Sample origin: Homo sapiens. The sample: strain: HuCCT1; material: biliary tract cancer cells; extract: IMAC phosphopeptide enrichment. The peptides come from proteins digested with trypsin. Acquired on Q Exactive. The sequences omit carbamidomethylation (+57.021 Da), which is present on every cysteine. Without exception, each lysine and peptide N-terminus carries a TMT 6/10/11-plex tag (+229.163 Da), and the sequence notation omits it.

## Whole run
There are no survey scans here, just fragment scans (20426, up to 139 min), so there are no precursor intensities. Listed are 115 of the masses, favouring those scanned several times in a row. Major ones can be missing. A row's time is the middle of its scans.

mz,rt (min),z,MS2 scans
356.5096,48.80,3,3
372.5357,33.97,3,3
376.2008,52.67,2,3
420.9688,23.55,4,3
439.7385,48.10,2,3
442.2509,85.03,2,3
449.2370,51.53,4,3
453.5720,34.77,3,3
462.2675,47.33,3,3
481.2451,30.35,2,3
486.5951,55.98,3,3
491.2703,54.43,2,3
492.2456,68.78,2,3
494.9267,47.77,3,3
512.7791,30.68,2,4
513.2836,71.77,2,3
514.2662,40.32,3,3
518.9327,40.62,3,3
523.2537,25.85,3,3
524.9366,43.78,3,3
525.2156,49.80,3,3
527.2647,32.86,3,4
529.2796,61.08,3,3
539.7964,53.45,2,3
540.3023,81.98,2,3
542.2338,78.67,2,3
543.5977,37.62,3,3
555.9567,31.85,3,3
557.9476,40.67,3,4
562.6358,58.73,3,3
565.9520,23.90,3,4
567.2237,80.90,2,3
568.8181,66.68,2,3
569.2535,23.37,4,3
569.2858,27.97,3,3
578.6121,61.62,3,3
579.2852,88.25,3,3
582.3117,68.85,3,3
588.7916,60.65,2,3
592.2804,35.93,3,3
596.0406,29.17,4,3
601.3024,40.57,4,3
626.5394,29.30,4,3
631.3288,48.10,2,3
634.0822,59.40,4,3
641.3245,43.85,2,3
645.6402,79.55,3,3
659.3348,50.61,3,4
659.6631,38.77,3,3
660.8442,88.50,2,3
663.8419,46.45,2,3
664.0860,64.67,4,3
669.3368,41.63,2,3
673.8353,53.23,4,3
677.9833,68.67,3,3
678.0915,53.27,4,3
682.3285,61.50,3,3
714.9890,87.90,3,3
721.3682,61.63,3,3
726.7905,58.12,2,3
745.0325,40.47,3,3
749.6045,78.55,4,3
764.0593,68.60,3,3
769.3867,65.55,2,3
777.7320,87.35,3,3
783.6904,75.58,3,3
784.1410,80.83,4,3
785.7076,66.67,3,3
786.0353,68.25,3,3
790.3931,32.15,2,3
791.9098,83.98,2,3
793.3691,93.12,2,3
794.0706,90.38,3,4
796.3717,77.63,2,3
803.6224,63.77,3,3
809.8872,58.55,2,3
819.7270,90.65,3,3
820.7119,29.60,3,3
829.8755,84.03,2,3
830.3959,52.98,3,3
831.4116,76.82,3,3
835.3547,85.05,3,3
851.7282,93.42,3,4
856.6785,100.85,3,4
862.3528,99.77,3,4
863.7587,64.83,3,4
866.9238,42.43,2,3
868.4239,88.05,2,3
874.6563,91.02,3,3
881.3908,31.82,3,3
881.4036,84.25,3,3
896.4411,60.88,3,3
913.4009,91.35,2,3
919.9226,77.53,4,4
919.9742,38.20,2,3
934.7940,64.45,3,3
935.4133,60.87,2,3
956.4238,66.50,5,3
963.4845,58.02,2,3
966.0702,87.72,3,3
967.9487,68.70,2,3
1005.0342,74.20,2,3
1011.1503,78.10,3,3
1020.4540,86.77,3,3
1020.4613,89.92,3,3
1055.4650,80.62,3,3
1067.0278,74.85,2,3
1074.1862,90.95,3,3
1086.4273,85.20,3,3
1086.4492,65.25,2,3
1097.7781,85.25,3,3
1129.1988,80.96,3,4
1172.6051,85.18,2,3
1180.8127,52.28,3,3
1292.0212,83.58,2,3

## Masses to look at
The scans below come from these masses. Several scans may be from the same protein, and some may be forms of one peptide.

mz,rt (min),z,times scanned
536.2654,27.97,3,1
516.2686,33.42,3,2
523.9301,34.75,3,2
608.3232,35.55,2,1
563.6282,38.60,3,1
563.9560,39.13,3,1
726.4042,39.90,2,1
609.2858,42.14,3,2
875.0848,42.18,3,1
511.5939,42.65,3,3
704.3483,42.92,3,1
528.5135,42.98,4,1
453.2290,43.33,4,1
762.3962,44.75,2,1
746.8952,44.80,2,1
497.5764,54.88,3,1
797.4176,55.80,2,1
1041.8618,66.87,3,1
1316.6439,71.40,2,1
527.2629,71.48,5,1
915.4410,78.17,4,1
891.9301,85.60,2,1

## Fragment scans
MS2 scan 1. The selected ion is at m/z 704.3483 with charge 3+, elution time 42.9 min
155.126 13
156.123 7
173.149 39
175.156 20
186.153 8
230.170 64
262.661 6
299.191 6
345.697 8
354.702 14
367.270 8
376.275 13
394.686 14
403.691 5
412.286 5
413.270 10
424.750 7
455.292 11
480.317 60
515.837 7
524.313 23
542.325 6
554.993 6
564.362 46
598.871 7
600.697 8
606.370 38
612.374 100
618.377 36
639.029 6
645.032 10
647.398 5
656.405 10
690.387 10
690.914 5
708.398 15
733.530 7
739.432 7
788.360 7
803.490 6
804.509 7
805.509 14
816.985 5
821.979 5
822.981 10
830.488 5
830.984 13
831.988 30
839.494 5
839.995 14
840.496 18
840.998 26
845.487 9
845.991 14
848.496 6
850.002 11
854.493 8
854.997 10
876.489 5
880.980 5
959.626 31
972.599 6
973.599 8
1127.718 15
Putative IDs: {"S(+79.97)RS(+79.97)PS(+79.97)PAPEKK": 0.85}
From: Serine/arginine repetitive matrix protein 1 (SRRM1, Q8IYB3)
Labelled peaks: 376.275 y1, 733.530 y2, 367.270 y2++, 959.626 y4, 480.317 y4++, 515.837 y5++, 1127.718 y6, 564.362 y6++, 598.871 y7-H3PO4++, 647.398 y8-H3PO4++, 455.292 b2-H3PO4, 230.170 tag ion

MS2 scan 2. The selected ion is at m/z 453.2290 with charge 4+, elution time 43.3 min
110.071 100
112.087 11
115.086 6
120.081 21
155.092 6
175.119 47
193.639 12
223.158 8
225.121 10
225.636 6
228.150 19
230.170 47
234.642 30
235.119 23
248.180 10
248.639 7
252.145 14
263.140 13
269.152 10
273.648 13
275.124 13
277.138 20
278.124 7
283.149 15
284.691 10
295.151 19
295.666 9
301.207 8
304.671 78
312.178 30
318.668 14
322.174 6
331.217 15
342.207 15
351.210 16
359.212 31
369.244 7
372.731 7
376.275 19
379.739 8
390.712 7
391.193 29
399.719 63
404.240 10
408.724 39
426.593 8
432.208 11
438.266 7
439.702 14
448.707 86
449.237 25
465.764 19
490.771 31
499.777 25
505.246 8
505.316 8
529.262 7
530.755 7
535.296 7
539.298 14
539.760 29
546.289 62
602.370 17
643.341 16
Putative IDs: {"RS(+79.97)LDDLSAPPHHR": 0.99}
From: Coiled-coil domain-containing protein 85C (CCDC85C, A6NKD9)
Labelled peaks: 175.119 y1, 312.178 y2, 449.237 y3, 225.121 y3++, 546.289 y4, 273.648 y4++, 643.341 y5, 322.174 y5++, 193.639 b1++, 277.138 b2++, 391.193 b4++, 448.707 b5++, 505.246 b6++, 295.151 y2-NH3, 432.208 y3-NH3, 529.262 y4-NH3, 228.150 b2-H3PO4++, 284.691 b3-H3PO4++, 342.207 b4-H3PO4++, 399.719 b5-H3PO4++, 439.702 b5-H2O++, 499.777 b7-H3PO4++, 539.760 b7-H2O++, 535.296 b8-H3PO4++, 235.119 int. PH, 275.124 int. HH, 110.071 imm H, 112.087 imm R-NH3, 230.170 tag ion

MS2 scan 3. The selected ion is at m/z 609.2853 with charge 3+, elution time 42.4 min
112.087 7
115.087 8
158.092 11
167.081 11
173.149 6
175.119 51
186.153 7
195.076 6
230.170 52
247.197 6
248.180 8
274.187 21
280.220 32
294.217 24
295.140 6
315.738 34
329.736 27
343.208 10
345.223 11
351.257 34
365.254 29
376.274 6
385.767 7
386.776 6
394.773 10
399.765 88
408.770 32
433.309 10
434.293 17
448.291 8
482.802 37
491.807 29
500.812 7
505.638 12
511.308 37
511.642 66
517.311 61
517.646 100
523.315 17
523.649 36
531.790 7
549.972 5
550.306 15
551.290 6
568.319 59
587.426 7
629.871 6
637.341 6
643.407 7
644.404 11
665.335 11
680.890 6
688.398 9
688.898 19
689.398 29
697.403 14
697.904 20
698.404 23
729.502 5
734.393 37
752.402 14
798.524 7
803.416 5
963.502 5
Putative IDs: {"KAAS(+79.97)PS(+79.97)PQS(+79.97)VR": 0.95}
From: Serine/arginine repetitive matrix protein 1 (SRRM1, Q8IYB3)
Labelled peaks: 175.119 y1, 274.187 y2, 587.426 b1, 294.217 b1++, 329.736 b2++, 729.502 b3, 365.254 b3++, 158.092 y1-NH3, 343.208 y3-H3PO4, 568.319 y5-H3PO4, 798.524 b4-H3PO4, 399.765 b4-H3PO4++, 448.291 b5-H3PO4++, 531.790 b6-H3PO4++, 112.087 imm R-NH3, 230.170 tag ion

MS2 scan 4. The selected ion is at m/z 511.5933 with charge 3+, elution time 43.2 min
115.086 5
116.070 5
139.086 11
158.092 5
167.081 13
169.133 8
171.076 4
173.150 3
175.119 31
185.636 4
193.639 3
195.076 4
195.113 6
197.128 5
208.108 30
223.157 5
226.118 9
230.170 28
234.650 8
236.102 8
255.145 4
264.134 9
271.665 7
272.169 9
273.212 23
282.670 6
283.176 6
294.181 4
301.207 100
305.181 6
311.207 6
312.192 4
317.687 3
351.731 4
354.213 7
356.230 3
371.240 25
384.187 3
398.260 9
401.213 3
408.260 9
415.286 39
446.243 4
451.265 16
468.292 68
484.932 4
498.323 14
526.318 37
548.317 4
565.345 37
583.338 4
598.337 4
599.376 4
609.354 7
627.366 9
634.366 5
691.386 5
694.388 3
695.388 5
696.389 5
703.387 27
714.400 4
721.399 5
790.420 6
Putative IDs: {"APQTSSS(+79.97)PPPVR": 0.98}
From: Serine/arginine repetitive matrix protein 1 (SRRM1, Q8IYB3)
Labelled peaks: 175.119 y1, 371.240 y3, 468.292 y4, 234.650 y4++, 565.345 y5, 283.176 y5++, 301.207 b1, 398.260 b2, 526.318 b3, 627.366 b4, 714.400 b5, 158.092 y1-NH3, 354.213 y3-NH3, 451.265 y4-NH3, 548.317 y5-NH3, 634.366 y6-H3PO4, 317.687 y6-H3PO4++, 721.399 y7-H3PO4, 609.354 b4-H2O, 696.389 b5-H2O, 273.212 a1, 498.323 a3, 169.133 int. PV-CO, 195.113 int. PP, 197.128 int. PV, 226.118 int. PQ, 294.181 int. PPV, 230.170 tag ion

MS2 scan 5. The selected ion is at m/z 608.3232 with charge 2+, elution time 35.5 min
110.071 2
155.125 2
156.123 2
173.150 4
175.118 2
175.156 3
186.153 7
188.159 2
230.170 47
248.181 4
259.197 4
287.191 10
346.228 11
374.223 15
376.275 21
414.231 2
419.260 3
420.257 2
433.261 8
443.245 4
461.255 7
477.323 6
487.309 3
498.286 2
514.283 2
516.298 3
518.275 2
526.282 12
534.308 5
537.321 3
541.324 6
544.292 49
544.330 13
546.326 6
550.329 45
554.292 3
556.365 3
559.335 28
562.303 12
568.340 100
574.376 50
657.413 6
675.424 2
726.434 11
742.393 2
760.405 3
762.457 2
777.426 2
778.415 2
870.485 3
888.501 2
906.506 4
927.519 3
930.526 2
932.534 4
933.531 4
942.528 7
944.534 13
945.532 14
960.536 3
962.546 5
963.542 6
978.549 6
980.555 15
Putative IDs: {"GSST(+79.97)PTK": 0.95}
From: C-Jun-amino-terminal kinase-interacting protein 4 (SPAG9, O60271)
Labelled peaks: 376.275 y1, 477.323 y2, 574.376 y3, 287.191 b1, 374.223 b2, 461.255 b3, 556.365 y3-H2O, 657.413 y4-H3PO4, 443.245 b3-H2O, 544.292 b4-H3PO4, 742.393 b6-H3PO4, 259.197 a1, 346.228 a2, 433.261 a3, 559.335 precursor-H3PO4++, 230.170 tag ion

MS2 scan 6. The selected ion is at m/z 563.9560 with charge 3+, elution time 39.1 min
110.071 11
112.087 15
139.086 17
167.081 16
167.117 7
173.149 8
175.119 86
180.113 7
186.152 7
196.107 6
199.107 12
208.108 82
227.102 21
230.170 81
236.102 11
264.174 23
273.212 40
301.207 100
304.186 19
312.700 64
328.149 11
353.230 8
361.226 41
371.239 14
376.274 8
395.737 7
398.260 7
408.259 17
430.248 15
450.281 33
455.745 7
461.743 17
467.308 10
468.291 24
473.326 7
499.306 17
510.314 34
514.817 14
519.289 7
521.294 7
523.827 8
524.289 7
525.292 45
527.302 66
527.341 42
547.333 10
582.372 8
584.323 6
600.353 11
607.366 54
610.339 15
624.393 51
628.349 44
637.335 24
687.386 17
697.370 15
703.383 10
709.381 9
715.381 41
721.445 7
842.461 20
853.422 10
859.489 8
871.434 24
Against scan 4, the neutral mass is about 157.09 Da heavier. Shared peaks include scan 4's b1, b2 and y1.
Putative IDs: {"APQ(+0.98)TS(+79.97)SSPPPVRR": 0.60}
From: Serine/arginine repetitive matrix protein 1 (SRRM1, Q8IYB3), if the peptide is right
Labelled peaks: 175.119 y1, 527.341 y4, 264.174 y4++, 624.393 y5, 312.700 y5++, 721.445 y6, 361.226 y6++, 301.207 b1, 398.260 b2, 527.302 b3, 628.349 b4, 510.314 y4-NH3, 607.366 y5-NH3, 304.186 y5-NH3++, 395.737 y7-H2O++, 610.339 b4-H2O, 697.370 b5-H3PO4, 871.434 b7-H3PO4, 709.381 b12-H3PO4++, 273.212 a1, 499.306 a3, 600.353 a4, 199.107 int. PQ(+0.98)-CO, 227.102 int. PQ(+0.98), 328.149 int. PQ(+0.98)T, 353.230 int. PVR, 450.281 int. PPVR, 547.333 int. PPPVR, 112.087 imm R-NH3, 230.170 tag ion

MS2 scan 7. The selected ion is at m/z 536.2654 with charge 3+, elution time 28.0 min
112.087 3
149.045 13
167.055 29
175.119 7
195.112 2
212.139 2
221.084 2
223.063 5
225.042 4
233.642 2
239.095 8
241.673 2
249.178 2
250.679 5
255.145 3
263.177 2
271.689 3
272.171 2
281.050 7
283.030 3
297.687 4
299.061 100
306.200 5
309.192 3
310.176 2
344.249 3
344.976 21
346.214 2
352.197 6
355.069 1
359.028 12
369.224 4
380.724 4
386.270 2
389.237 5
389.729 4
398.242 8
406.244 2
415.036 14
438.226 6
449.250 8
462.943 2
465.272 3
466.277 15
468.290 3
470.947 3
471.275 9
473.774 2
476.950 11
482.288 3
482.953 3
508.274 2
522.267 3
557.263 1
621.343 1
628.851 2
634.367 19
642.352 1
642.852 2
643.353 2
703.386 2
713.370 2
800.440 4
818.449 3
Putative IDs: {"RRS(+79.97)PS(+79.97)PAPPPR": 0.99}
From: Serine/arginine repetitive matrix protein 1 (SRRM1, Q8IYB3)
Labelled peaks: 175.119 y1, 272.171 y2, 369.224 y3, 466.277 y4, 233.642 y4++, 634.367 y6, 386.270 b1, 271.689 b2++, 255.145 y2-NH3, 352.197 y3-NH3, 449.250 y4-NH3, 703.386 y7-H3PO4, 800.440 y8-H3PO4, 263.177 b2-NH3++, 306.200 b3-H3PO4++, 438.226 b5-H3PO4++, 522.267 b7-H3PO4++, 112.087 imm R-NH3

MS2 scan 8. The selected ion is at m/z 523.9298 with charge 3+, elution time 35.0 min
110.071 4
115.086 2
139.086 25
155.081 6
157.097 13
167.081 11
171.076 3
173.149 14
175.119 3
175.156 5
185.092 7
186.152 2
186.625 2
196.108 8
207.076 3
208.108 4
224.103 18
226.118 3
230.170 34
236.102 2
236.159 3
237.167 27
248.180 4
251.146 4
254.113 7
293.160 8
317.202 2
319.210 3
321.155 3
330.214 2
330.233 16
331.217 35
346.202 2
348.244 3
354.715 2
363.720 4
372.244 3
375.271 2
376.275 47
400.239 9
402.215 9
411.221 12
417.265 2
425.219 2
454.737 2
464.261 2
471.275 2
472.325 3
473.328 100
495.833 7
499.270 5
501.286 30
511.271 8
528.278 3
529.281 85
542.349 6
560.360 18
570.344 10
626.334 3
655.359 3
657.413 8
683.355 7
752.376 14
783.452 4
Putative IDs: {"M(+15.99)SQPGS(+79.97)PSPK": 0.95}
From: Chromodomain-helicase-DNA-binding protein 4 (CHD4, Q14839)
Labelled peaks: 376.275 y1, 473.328 y2, 237.167 y2++, 560.360 y3, 657.413 y4, 542.349 y3-H2O, 363.720 y5-H3PO4++, 783.452 y6-H3PO4, 400.239 b2-CH4SO, 230.170 tag ion

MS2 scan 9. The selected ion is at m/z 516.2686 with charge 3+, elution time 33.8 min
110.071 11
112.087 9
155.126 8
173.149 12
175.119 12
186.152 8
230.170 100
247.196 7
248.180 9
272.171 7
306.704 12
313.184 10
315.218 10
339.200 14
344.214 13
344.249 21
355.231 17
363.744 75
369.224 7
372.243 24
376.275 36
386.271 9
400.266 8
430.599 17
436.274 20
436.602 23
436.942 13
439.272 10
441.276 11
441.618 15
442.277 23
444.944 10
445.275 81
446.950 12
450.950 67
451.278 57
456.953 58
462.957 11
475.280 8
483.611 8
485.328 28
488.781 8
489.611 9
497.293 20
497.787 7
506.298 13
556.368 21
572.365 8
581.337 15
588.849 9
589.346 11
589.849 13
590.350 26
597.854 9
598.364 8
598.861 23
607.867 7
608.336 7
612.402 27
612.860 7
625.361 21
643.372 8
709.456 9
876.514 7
Putative IDs: {"RT(+79.97)SS(+79.97)PPRK": 0.45, "RT(+79.97)S(+79.97)SPPRK": 0.35, "RTS(+79.97)S(+79.97)PPRK": 0.20}
From: Serine/arginine repetitive matrix protein 1 (SRRM1, Q8IYB3)
Labelled peaks, assuming the first: 376.275 y1, 315.218 y3++, 363.744 y4++, 386.271 b1, 612.402 y3-NH3, 306.704 y3-NH3++, 709.456 y4-NH3, 355.231 y4-NH3++, 483.611 precursor-H3PO4+++, 112.087 imm R-NH3, 230.170 tag ion

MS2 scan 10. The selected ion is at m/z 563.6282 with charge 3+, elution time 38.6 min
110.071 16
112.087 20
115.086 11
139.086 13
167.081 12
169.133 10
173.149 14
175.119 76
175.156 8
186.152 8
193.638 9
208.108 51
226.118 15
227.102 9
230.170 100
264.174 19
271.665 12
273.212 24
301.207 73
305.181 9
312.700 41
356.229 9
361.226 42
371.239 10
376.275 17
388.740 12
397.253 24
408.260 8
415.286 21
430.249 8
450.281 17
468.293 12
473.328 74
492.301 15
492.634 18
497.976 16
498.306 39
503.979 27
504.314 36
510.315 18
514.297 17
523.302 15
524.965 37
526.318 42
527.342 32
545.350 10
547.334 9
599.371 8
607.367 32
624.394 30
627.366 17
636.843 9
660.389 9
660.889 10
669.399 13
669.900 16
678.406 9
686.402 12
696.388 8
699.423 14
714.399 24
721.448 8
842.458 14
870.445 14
Against scan 4, this peptide measures about 156.10 Da heavier. Recurring here: that scan's b1, b3, b4, b5 and y1. Shifted by that mass, divided by the ion's charge: that scan's y3 to 527.342 (y4 here), y4 to 624.394 (y5 here), y4++ to 312.700 (y5++ here), y5 to 721.448 (y6 here), y5++ to 361.226 (y6++ here).
Putative IDs: {"APQTSSS(+79.97)PPPVRR": 0.85, "APQTSS(+79.97)SPPPVRR": 0.10}
From: Serine/arginine repetitive matrix protein 1 (SRRM1, Q8IYB3)
Labelled peaks, assuming the first: 175.119 y1, 527.342 y4, 264.174 y4++, 624.394 y5, 312.700 y5++, 721.448 y6, 361.226 y6++, 301.207 b1, 526.318 b3, 627.366 b4, 714.399 b5, 510.315 y4-NH3, 607.367 y5-NH3, 696.388 b5-H2O, 870.445 b7-H3PO4, 273.212 a1, 599.371 a4, 686.402 a5, 450.281 int. PPVR, 547.334 int. PPPVR, 112.087 imm R-NH3, 230.170 tag ion

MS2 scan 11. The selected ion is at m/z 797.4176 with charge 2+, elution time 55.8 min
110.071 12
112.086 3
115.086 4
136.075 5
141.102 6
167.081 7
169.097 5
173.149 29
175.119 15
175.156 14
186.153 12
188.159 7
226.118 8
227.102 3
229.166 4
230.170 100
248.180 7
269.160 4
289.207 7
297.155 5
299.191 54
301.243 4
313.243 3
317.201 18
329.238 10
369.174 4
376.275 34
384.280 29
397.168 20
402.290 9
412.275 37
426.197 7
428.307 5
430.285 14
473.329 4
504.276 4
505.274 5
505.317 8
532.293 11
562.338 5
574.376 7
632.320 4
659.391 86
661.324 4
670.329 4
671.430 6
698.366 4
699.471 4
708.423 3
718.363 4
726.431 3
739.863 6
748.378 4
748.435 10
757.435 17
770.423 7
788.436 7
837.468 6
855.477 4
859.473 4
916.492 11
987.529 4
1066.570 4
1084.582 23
Putative IDs: {"S(+79.97)IPAGAEPGEK": 0.99}
From: Jupiter microtubule associated homolog 2 (JPT2, Q9H910)
Labelled peaks: 376.275 y1, 505.317 y2, 562.338 y3, 659.391 y4, 788.436 y5, 859.473 y6, 916.492 y7, 987.529 y8, 1084.582 y9, 397.168 b1, 770.423 y5-H2O, 1066.570 y9-H2O, 412.275 b2-H3PO4, 708.423 b6-H3PO4, 837.468 b7-H3PO4, 369.174 a1, 748.435 precursor-H3PO4++, 226.118 int. PAG, 297.155 int. PAGA, 426.197 int. PAGAE, 230.170 tag ion

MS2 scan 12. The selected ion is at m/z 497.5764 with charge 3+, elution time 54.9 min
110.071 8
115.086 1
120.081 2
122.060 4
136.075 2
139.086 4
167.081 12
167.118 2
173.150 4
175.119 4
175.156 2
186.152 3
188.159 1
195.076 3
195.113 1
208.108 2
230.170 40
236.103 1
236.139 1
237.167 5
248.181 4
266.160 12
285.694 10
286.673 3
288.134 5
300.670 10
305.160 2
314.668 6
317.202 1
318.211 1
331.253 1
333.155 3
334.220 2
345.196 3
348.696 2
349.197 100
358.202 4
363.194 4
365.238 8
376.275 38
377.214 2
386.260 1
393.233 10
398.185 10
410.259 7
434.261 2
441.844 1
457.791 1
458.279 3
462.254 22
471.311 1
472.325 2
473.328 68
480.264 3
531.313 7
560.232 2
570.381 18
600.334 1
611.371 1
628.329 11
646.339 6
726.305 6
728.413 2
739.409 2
Putative IDs: {"YS(+79.97)PS(+79.97)PPPK": 0.99}
From: Serine/arginine repetitive matrix protein 1 (SRRM1, Q8IYB3)
Labelled peaks: 376.275 y1, 473.328 y2, 237.167 y2++, 570.381 y3, 285.694 y3++, 334.220 y4++, 393.233 b1, 560.232 b2, 462.254 b2-H3PO4, 726.305 b4-H3PO4, 365.238 a1, 136.075 imm Y, 230.170 tag ion

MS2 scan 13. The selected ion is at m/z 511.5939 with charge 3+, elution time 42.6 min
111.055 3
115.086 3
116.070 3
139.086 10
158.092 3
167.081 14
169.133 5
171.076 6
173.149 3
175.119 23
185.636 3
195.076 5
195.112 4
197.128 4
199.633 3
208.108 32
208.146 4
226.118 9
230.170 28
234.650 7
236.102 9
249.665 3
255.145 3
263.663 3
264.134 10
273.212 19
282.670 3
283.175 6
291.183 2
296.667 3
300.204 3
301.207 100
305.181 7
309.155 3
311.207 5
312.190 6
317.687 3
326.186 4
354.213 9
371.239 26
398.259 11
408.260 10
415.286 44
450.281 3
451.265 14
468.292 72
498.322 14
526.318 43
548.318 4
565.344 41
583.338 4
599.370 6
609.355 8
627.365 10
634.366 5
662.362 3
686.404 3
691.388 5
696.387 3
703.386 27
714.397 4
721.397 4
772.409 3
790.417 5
Same precursor as scan 4. Recurring here: scan 4's b4, b5, y1, y3, y4, y4++, y5 and y5++.
Putative IDs: {"APQTSSS(+79.97)PPPVR": 0.98}
From: Serine/arginine repetitive matrix protein 1 (SRRM1, Q8IYB3)
Labelled peaks: 175.119 y1, 371.239 y3, 468.292 y4, 234.650 y4++, 565.344 y5, 283.175 y5++, 301.207 b1, 398.259 b2, 526.318 b3, 627.365 b4, 714.397 b5, 158.092 y1-NH3, 354.213 y3-NH3, 450.281 y4-H2O, 451.265 y4-NH3, 548.318 y5-NH3, 634.366 y6-H3PO4, 317.687 y6-H3PO4++, 721.397 y7-H3PO4, 609.355 b4-H2O, 696.387 b5-H2O, 273.212 a1, 498.322 a3, 599.370 a4, 686.404 a5, 169.133 int. PV-CO, 195.112 int. PP, 197.128 int. PV, 226.118 int. PQ, 230.170 tag ion

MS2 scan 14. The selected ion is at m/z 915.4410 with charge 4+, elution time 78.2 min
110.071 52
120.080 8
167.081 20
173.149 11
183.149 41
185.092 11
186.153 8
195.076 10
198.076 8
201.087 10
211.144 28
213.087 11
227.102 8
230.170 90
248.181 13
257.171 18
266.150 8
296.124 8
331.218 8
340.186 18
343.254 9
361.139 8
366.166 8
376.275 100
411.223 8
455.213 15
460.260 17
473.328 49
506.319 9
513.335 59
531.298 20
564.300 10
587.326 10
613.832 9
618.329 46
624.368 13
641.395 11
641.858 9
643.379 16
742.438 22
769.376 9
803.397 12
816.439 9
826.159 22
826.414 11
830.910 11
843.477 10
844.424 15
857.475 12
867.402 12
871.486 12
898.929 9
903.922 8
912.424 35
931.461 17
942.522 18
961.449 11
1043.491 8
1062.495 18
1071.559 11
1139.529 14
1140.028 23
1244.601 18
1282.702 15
Putative IDs: unidentified

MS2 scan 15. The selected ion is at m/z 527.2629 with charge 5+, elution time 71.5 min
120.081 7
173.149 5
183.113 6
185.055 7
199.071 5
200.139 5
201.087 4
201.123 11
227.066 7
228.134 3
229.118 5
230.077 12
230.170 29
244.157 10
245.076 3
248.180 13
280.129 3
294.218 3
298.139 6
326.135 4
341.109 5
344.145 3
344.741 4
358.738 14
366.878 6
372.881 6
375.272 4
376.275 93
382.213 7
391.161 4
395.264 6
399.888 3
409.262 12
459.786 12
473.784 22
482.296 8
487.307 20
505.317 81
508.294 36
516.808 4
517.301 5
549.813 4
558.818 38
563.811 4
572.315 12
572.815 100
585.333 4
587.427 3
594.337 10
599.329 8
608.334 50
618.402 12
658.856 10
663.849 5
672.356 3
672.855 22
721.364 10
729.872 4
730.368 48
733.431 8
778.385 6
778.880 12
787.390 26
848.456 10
Putative IDs: {"KETES(+79.97)EAEDNLDDLEK": 0.99}
From: Serine/arginine repetitive matrix protein 1 (SRRM1, Q8IYB3)
Labelled peaks: 376.275 y1, 505.317 y2, 618.402 y3, 733.431 y4, 848.456 y5, 587.427 b1, 294.218 b1++, 358.738 b2++, 409.262 b3++, 473.784 b4++, 487.307 y2-H2O, 244.157 y2-H2O++, 508.294 b5-H3PO4++, 572.815 b6-H3PO4++, 608.334 b7-H3PO4++, 672.855 b8-H3PO4++, 730.368 b9-H3PO4++, 787.390 b10-H3PO4++, 200.139 int. NL-CO, 201.087 int. EA, 201.123 int. LD-CO, 227.066 int. ED-H2O, 228.134 int. NL, 229.118 int. LD, 230.077 int. DN, 245.076 int. ED, 344.145 int. LDD, 230.170 tag ion

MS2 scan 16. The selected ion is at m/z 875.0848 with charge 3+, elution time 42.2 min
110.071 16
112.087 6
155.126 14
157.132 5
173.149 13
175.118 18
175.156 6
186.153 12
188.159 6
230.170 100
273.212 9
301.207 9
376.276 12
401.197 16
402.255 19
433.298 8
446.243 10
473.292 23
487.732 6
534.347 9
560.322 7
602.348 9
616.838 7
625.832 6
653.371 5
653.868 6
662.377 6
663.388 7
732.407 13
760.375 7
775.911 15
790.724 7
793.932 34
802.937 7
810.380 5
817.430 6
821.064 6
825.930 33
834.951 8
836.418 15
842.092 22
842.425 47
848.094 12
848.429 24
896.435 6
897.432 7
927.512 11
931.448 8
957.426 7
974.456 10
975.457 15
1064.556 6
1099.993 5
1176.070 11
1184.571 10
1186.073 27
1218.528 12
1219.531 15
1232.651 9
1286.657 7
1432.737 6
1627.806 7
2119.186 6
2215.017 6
Putative IDs: {"SERPCDEDKTDS(+79.97)ETGK with an M+2 precursor": 0.90}
From: Zinc finger protein 280C (ZNF280C, Q8ND82)
Labelled peaks: 376.276 y1, 433.298 y2, 534.347 y3, 663.388 y4, 446.243 b2, 602.348 b3, 974.456 b6, 487.732 b6++, 1218.528 b8, 896.435 b11++, 732.407 y5-H3PO4, 653.371 y8-H3PO4++, 957.426 b6-NH3, 112.087 imm R-NH3, 230.170 tag ion, 653.868 y8-H3PO4++ iso1, 975.457 b6 iso1, 1219.531 b8 iso1

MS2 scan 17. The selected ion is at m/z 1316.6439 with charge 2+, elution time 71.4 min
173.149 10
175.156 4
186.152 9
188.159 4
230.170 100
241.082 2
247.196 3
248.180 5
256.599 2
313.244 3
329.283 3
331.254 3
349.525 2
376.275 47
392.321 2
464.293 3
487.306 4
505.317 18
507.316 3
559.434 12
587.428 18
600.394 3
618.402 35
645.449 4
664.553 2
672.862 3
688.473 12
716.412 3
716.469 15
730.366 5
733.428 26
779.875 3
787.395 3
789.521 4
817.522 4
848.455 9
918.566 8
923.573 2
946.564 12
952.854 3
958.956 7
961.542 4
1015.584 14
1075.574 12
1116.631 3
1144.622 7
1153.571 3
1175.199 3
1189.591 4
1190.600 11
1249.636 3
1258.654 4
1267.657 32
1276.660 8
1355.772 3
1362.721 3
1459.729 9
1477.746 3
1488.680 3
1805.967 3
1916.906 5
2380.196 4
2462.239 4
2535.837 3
The same neutral mass as scan 15, at another charge and at about the same time. Recurring here: scan 15's b1, y1, y2, y3, y4 and y5.
Putative IDs: {"KETES(+79.97)EAEDNLDDLEK": 0.99}
From: Serine/arginine repetitive matrix protein 1 (SRRM1, Q8IYB3)
Labelled peaks: 376.275 y1, 505.317 y2, 618.402 y3, 733.428 y4, 848.455 y5, 961.542 y6, 1075.574 y7, 1190.600 y8, 587.428 b1, 716.469 b2, 817.522 b3, 946.564 b4, 487.306 y2-H2O, 600.394 y3-H2O, 1015.584 b5-H3PO4, 1144.622 b6-H3PO4, 672.862 b8-H3PO4++, 1459.729 b9-H3PO4, 730.366 b9-H3PO4++, 787.395 b10-H3PO4++, 1916.906 b13-H3PO4, 958.956 b13-H3PO4++, 559.434 a1, 688.473 a2, 789.521 a3, 918.566 a4, 1267.657 precursor-H3PO4++, 230.170 tag ion

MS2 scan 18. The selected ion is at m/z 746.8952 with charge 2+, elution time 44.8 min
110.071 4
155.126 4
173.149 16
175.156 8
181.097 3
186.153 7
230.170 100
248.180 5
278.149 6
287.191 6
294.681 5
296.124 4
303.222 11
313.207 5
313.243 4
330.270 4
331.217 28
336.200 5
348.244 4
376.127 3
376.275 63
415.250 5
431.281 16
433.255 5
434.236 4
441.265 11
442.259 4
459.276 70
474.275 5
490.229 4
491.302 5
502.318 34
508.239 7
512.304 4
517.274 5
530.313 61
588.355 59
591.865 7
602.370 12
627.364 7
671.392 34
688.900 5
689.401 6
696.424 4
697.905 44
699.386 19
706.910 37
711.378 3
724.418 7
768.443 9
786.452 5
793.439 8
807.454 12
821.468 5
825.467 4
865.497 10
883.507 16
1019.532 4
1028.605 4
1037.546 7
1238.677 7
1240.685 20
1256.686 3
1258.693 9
Putative IDs: {"TQAPPT(+79.97)PDK": 0.99}
From: Solute carrier family 12 member 7 (SLC12A7, Q9Y666)
Labelled peaks: 376.275 y1, 491.302 y2, 588.355 y3, 331.217 b1, 459.276 b2, 530.313 b3, 627.364 b4, 724.418 b5, 474.275 y2-NH3, 671.392 y4-H3PO4, 336.200 y4-H3PO4++, 768.443 y5-H3PO4, 865.497 y6-H3PO4, 433.255 y6-H3PO4++, 441.265 b2-H2O, 512.304 b3-H2O, 807.454 b6-H3PO4, 1019.532 b8-H3PO4, 303.222 a1, 431.281 a2, 502.318 a3, 696.424 a5, 697.905 precursor-H3PO4++, 376.127 int. PPT(+79.97), 230.170 tag ion

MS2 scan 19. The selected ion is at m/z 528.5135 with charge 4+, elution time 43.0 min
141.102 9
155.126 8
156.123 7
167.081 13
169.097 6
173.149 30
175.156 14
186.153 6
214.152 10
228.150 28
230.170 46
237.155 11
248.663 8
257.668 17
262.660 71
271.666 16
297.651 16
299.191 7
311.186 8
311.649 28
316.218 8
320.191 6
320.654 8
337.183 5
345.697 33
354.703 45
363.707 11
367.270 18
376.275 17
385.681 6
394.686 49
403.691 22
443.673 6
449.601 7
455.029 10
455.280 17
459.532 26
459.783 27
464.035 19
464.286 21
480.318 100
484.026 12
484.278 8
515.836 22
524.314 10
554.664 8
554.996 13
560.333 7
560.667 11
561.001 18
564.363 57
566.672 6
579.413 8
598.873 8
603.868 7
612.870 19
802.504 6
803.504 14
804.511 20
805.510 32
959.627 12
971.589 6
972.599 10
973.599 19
The same neutral mass as scan 1, at another charge and at about the same time. Recurring here: that scan's y1, y2++, y4, y4++, y5++ and y6++.
Putative IDs: {"S(+79.97)RS(+79.97)PS(+79.97)PAPEKK": 0.98}
From: Serine/arginine repetitive matrix protein 1 (SRRM1, Q8IYB3)
Labelled peaks: 376.275 y1, 367.270 y2++, 959.627 y4, 480.318 y4++, 515.836 y5++, 564.363 y6++, 598.873 y7-H3PO4++, 228.150 b2-H3PO4++, 311.649 b3-H3PO4++, 443.673 b5-H3PO4++, 230.170 tag ion

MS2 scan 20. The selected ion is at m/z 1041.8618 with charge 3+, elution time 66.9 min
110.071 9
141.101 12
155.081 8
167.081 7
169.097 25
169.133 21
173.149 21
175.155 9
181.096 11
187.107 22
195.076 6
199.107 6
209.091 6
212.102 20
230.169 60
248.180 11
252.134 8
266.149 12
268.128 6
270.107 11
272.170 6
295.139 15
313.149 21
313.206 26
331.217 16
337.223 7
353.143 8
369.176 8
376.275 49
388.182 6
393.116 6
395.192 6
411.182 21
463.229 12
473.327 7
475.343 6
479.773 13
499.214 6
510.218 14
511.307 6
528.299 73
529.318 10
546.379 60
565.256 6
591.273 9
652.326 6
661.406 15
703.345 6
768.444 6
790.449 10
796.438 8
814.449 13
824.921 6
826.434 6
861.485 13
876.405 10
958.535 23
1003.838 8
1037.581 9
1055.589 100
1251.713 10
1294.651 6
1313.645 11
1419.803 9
Putative IDs: {"TPTPSTPGDT(+79.97)QPNTPAPVPPAEDGIK": 0.30, "T(+79.97)PTPSTPGDTQPNTPAPVPPAEDGIK": 0.20, "TPTPST(+79.97)PGDTQPNTPAPVPPAEDGIK": 0.15, "TPTPSTPGDTQPNT(+79.97)PAPVPPAEDGIK": 0.15}
From: Chromodomain-helicase-DNA-binding protein 4 (CHD4, Q14839)
Labelled peaks, assuming the first: 376.275 y1, 546.379 y3, 661.406 y4, 790.449 y5, 861.485 y6, 958.535 y7, 479.773 y7++, 1055.589 y8, 528.299 y8++, 1251.713 y10, 1419.803 y12, 331.217 b1, 529.318 b3, 814.449 b6, 1037.581 y8-H2O, 511.307 b3-H2O, 796.438 b6-H2O, 1294.651 b11-H3PO4, 141.101 int. PA-CO, 155.081 int. PG, 169.097 int. PA, 181.096 int. PT-H2O, 199.107 int. PT, 212.102 int. PN, 266.149 int. PAP, 270.107 int. PGD, 295.139 int. PNT-H2O, 313.149 int. PNT, 395.192 int. PPAE, 510.218 int. PPAED, 230.169 tag ion

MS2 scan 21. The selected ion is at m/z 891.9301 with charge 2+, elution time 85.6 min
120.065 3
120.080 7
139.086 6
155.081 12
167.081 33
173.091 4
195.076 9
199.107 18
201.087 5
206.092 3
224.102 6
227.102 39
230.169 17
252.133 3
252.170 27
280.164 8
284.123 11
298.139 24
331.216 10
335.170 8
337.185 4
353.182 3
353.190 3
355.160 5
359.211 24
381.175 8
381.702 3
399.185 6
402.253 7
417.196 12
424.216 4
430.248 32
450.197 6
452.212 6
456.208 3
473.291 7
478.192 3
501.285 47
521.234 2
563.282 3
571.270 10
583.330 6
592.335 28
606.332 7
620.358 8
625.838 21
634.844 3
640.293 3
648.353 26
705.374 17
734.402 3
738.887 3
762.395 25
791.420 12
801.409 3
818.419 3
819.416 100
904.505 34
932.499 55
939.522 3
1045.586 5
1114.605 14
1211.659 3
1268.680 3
Putative IDs: {"EAAFGGGLLS(+79.97)PGPEAT": 0.99}
From: Transcription factor RelB (RELB, Q01201)
Labelled peaks: 120.065 y1, 417.196 y4, 571.270 y6, 359.211 b1, 430.248 b2, 501.285 b3, 648.353 b4, 705.374 b5, 762.395 b6, 819.416 b7, 932.499 b8, 1045.586 b9, 173.091 y2-H2O, 399.185 y4-H2O, 456.208 y5-H2O, 640.293 y7-H3PO4, 801.409 b7-H2O, 1114.605 b10-H3PO4, 1211.659 b11-H3PO4, 1268.680 b12-H3PO4, 331.216 a1, 402.253 a2, 473.291 a3, 620.358 a4, 734.402 a6, 791.420 a7, 904.505 a8, 155.081 int. PG, 199.107 int. PE-CO, 201.087 int. EA, 227.102 int. PE, 252.133 int. PGP, 284.123 int. GPE, 298.139 int. PEA, 355.160 int. GPEA, 381.175 int. PGPE, 452.212 int. PGPEA, 120.080 imm F, 230.169 tag ion

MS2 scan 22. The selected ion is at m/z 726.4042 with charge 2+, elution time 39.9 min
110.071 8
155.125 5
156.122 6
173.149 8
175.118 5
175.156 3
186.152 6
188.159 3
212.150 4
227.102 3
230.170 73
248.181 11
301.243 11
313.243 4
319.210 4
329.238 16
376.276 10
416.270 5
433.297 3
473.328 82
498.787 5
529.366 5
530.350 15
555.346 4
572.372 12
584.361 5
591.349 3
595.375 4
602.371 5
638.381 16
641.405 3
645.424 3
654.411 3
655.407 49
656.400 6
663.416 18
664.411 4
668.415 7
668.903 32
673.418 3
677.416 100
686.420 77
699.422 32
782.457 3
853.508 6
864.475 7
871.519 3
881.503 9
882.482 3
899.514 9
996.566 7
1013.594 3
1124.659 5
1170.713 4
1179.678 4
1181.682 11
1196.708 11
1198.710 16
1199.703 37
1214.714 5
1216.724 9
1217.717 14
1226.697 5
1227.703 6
Putative IDs: {"VSRT(+79.97)PEPK": 0.99}
From: Serine/arginine repetitive matrix protein 1 (SRRM1, Q8IYB3)
Labelled peaks: 376.276 y1, 473.328 y2, 602.371 y3, 699.422 y4, 329.238 b1, 416.270 b2, 572.372 b3, 584.361 y3-H2O, 782.457 y5-H3PO4, 555.346 b3-NH3, 655.407 b4-H3PO4, 881.503 b6-H3PO4, 301.243 a1, 677.416 precursor-H3PO4++, 230.170 tag ion

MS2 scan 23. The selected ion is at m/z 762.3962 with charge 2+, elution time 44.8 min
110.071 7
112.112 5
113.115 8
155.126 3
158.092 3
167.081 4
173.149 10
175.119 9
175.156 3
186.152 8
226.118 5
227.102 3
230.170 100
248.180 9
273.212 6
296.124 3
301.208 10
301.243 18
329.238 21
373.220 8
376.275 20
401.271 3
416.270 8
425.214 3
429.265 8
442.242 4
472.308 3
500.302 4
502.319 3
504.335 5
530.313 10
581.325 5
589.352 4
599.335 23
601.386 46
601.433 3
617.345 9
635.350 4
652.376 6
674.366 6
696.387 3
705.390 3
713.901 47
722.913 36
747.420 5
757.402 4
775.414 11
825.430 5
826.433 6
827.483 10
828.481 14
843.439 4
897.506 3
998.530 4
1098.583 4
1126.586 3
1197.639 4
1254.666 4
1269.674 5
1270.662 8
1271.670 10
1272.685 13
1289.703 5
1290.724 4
Putative IDs: {"VSNS(+79.97)PEPQK": 0.99}
From: C-Jun-amino-terminal kinase-interacting protein 4 (SPAG9, O60271)
Labelled peaks: 376.275 y1, 504.335 y2, 601.386 y3, 827.483 y5, 329.238 b1, 416.270 b2, 530.313 b3, 599.335 b4-H3PO4, 696.387 b5-H3PO4, 825.430 b6-H3PO4, 301.243 a1, 502.319 a3, 230.170 tag ion

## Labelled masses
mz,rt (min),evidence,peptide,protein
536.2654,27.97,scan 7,RRS(+79.97)PS(+79.97)PAPPPR,SRRM1
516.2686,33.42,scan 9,RT(+79.97)SS(+79.97)PPRK (site uncertain),SRRM1
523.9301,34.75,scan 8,M(+15.99)SQPGS(+79.97)PSPK,CHD4
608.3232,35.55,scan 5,GSST(+79.97)PTK,SPAG9
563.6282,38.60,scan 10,APQTSSS(+79.97)PPPVRR (site uncertain),SRRM1
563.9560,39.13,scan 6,APQ(+0.98)TS(+79.97)SSPPPVRR (uncertain),"SRRM1, if the peptide is right"
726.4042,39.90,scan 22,VSRT(+79.97)PEPK,SRRM1
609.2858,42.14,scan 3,KAAS(+79.97)PS(+79.97)PQS(+79.97)VR,SRRM1
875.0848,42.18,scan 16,SERPCDEDKTDS(+79.97)ETGK with an M+2 precursor,ZNF280C
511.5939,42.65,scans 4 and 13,APQTSSS(+79.97)PPPVR,SRRM1
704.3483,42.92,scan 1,S(+79.97)RS(+79.97)PS(+79.97)PAPEKK,SRRM1
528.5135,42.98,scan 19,S(+79.97)RS(+79.97)PS(+79.97)PAPEKK,SRRM1
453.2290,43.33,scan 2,RS(+79.97)LDDLSAPPHHR,CCDC85C
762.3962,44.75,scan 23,VSNS(+79.97)PEPQK,SPAG9
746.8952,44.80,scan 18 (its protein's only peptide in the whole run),TQAPPT(+79.97)PDK,SLC12A7 (rests on one peptide)
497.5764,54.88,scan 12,YS(+79.97)PS(+79.97)PPPK,SRRM1
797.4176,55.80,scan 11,S(+79.97)IPAGAEPGEK,JPT2
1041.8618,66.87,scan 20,TPTPSTPGDT(+79.97)QPNTPAPVPPAEDGIK (site uncertain),CHD4
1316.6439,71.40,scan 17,KETES(+79.97)EAEDNLDDLEK,SRRM1
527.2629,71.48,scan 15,KETES(+79.97)EAEDNLDDLEK,SRRM1
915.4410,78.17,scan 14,unassigned,-
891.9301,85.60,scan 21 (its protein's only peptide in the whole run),EAAFGGGLLS(+79.97)PGPEAT,RELB (rests on one peptide)

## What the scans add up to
- Scans 1, 3, 4, 7, 9, 10, 12, 13, 15, 17, 19 and 22: 9 peptides of Serine/arginine repetitive matrix protein 1 (SRRM1, Q8IYB3). These scans cover residues 207-217, 377-384, 558-568, 604-611, 690-702, 724-731, 735-745 and 870-885 of its 904 residues. Scan 6 may belong here too.
- Scans 5 and 23: 2 peptides of C-Jun-amino-terminal kinase-interacting protein 4 (SPAG9, O60271). These scans cover residues 248-256 and 362-368 of its 1321 residues.
- Scans 8 and 20: 2 peptides of Chromodomain-helicase-DNA-binding protein 4 (CHD4, Q14839). These scans cover residues 1530-1565 of its 1912 residues.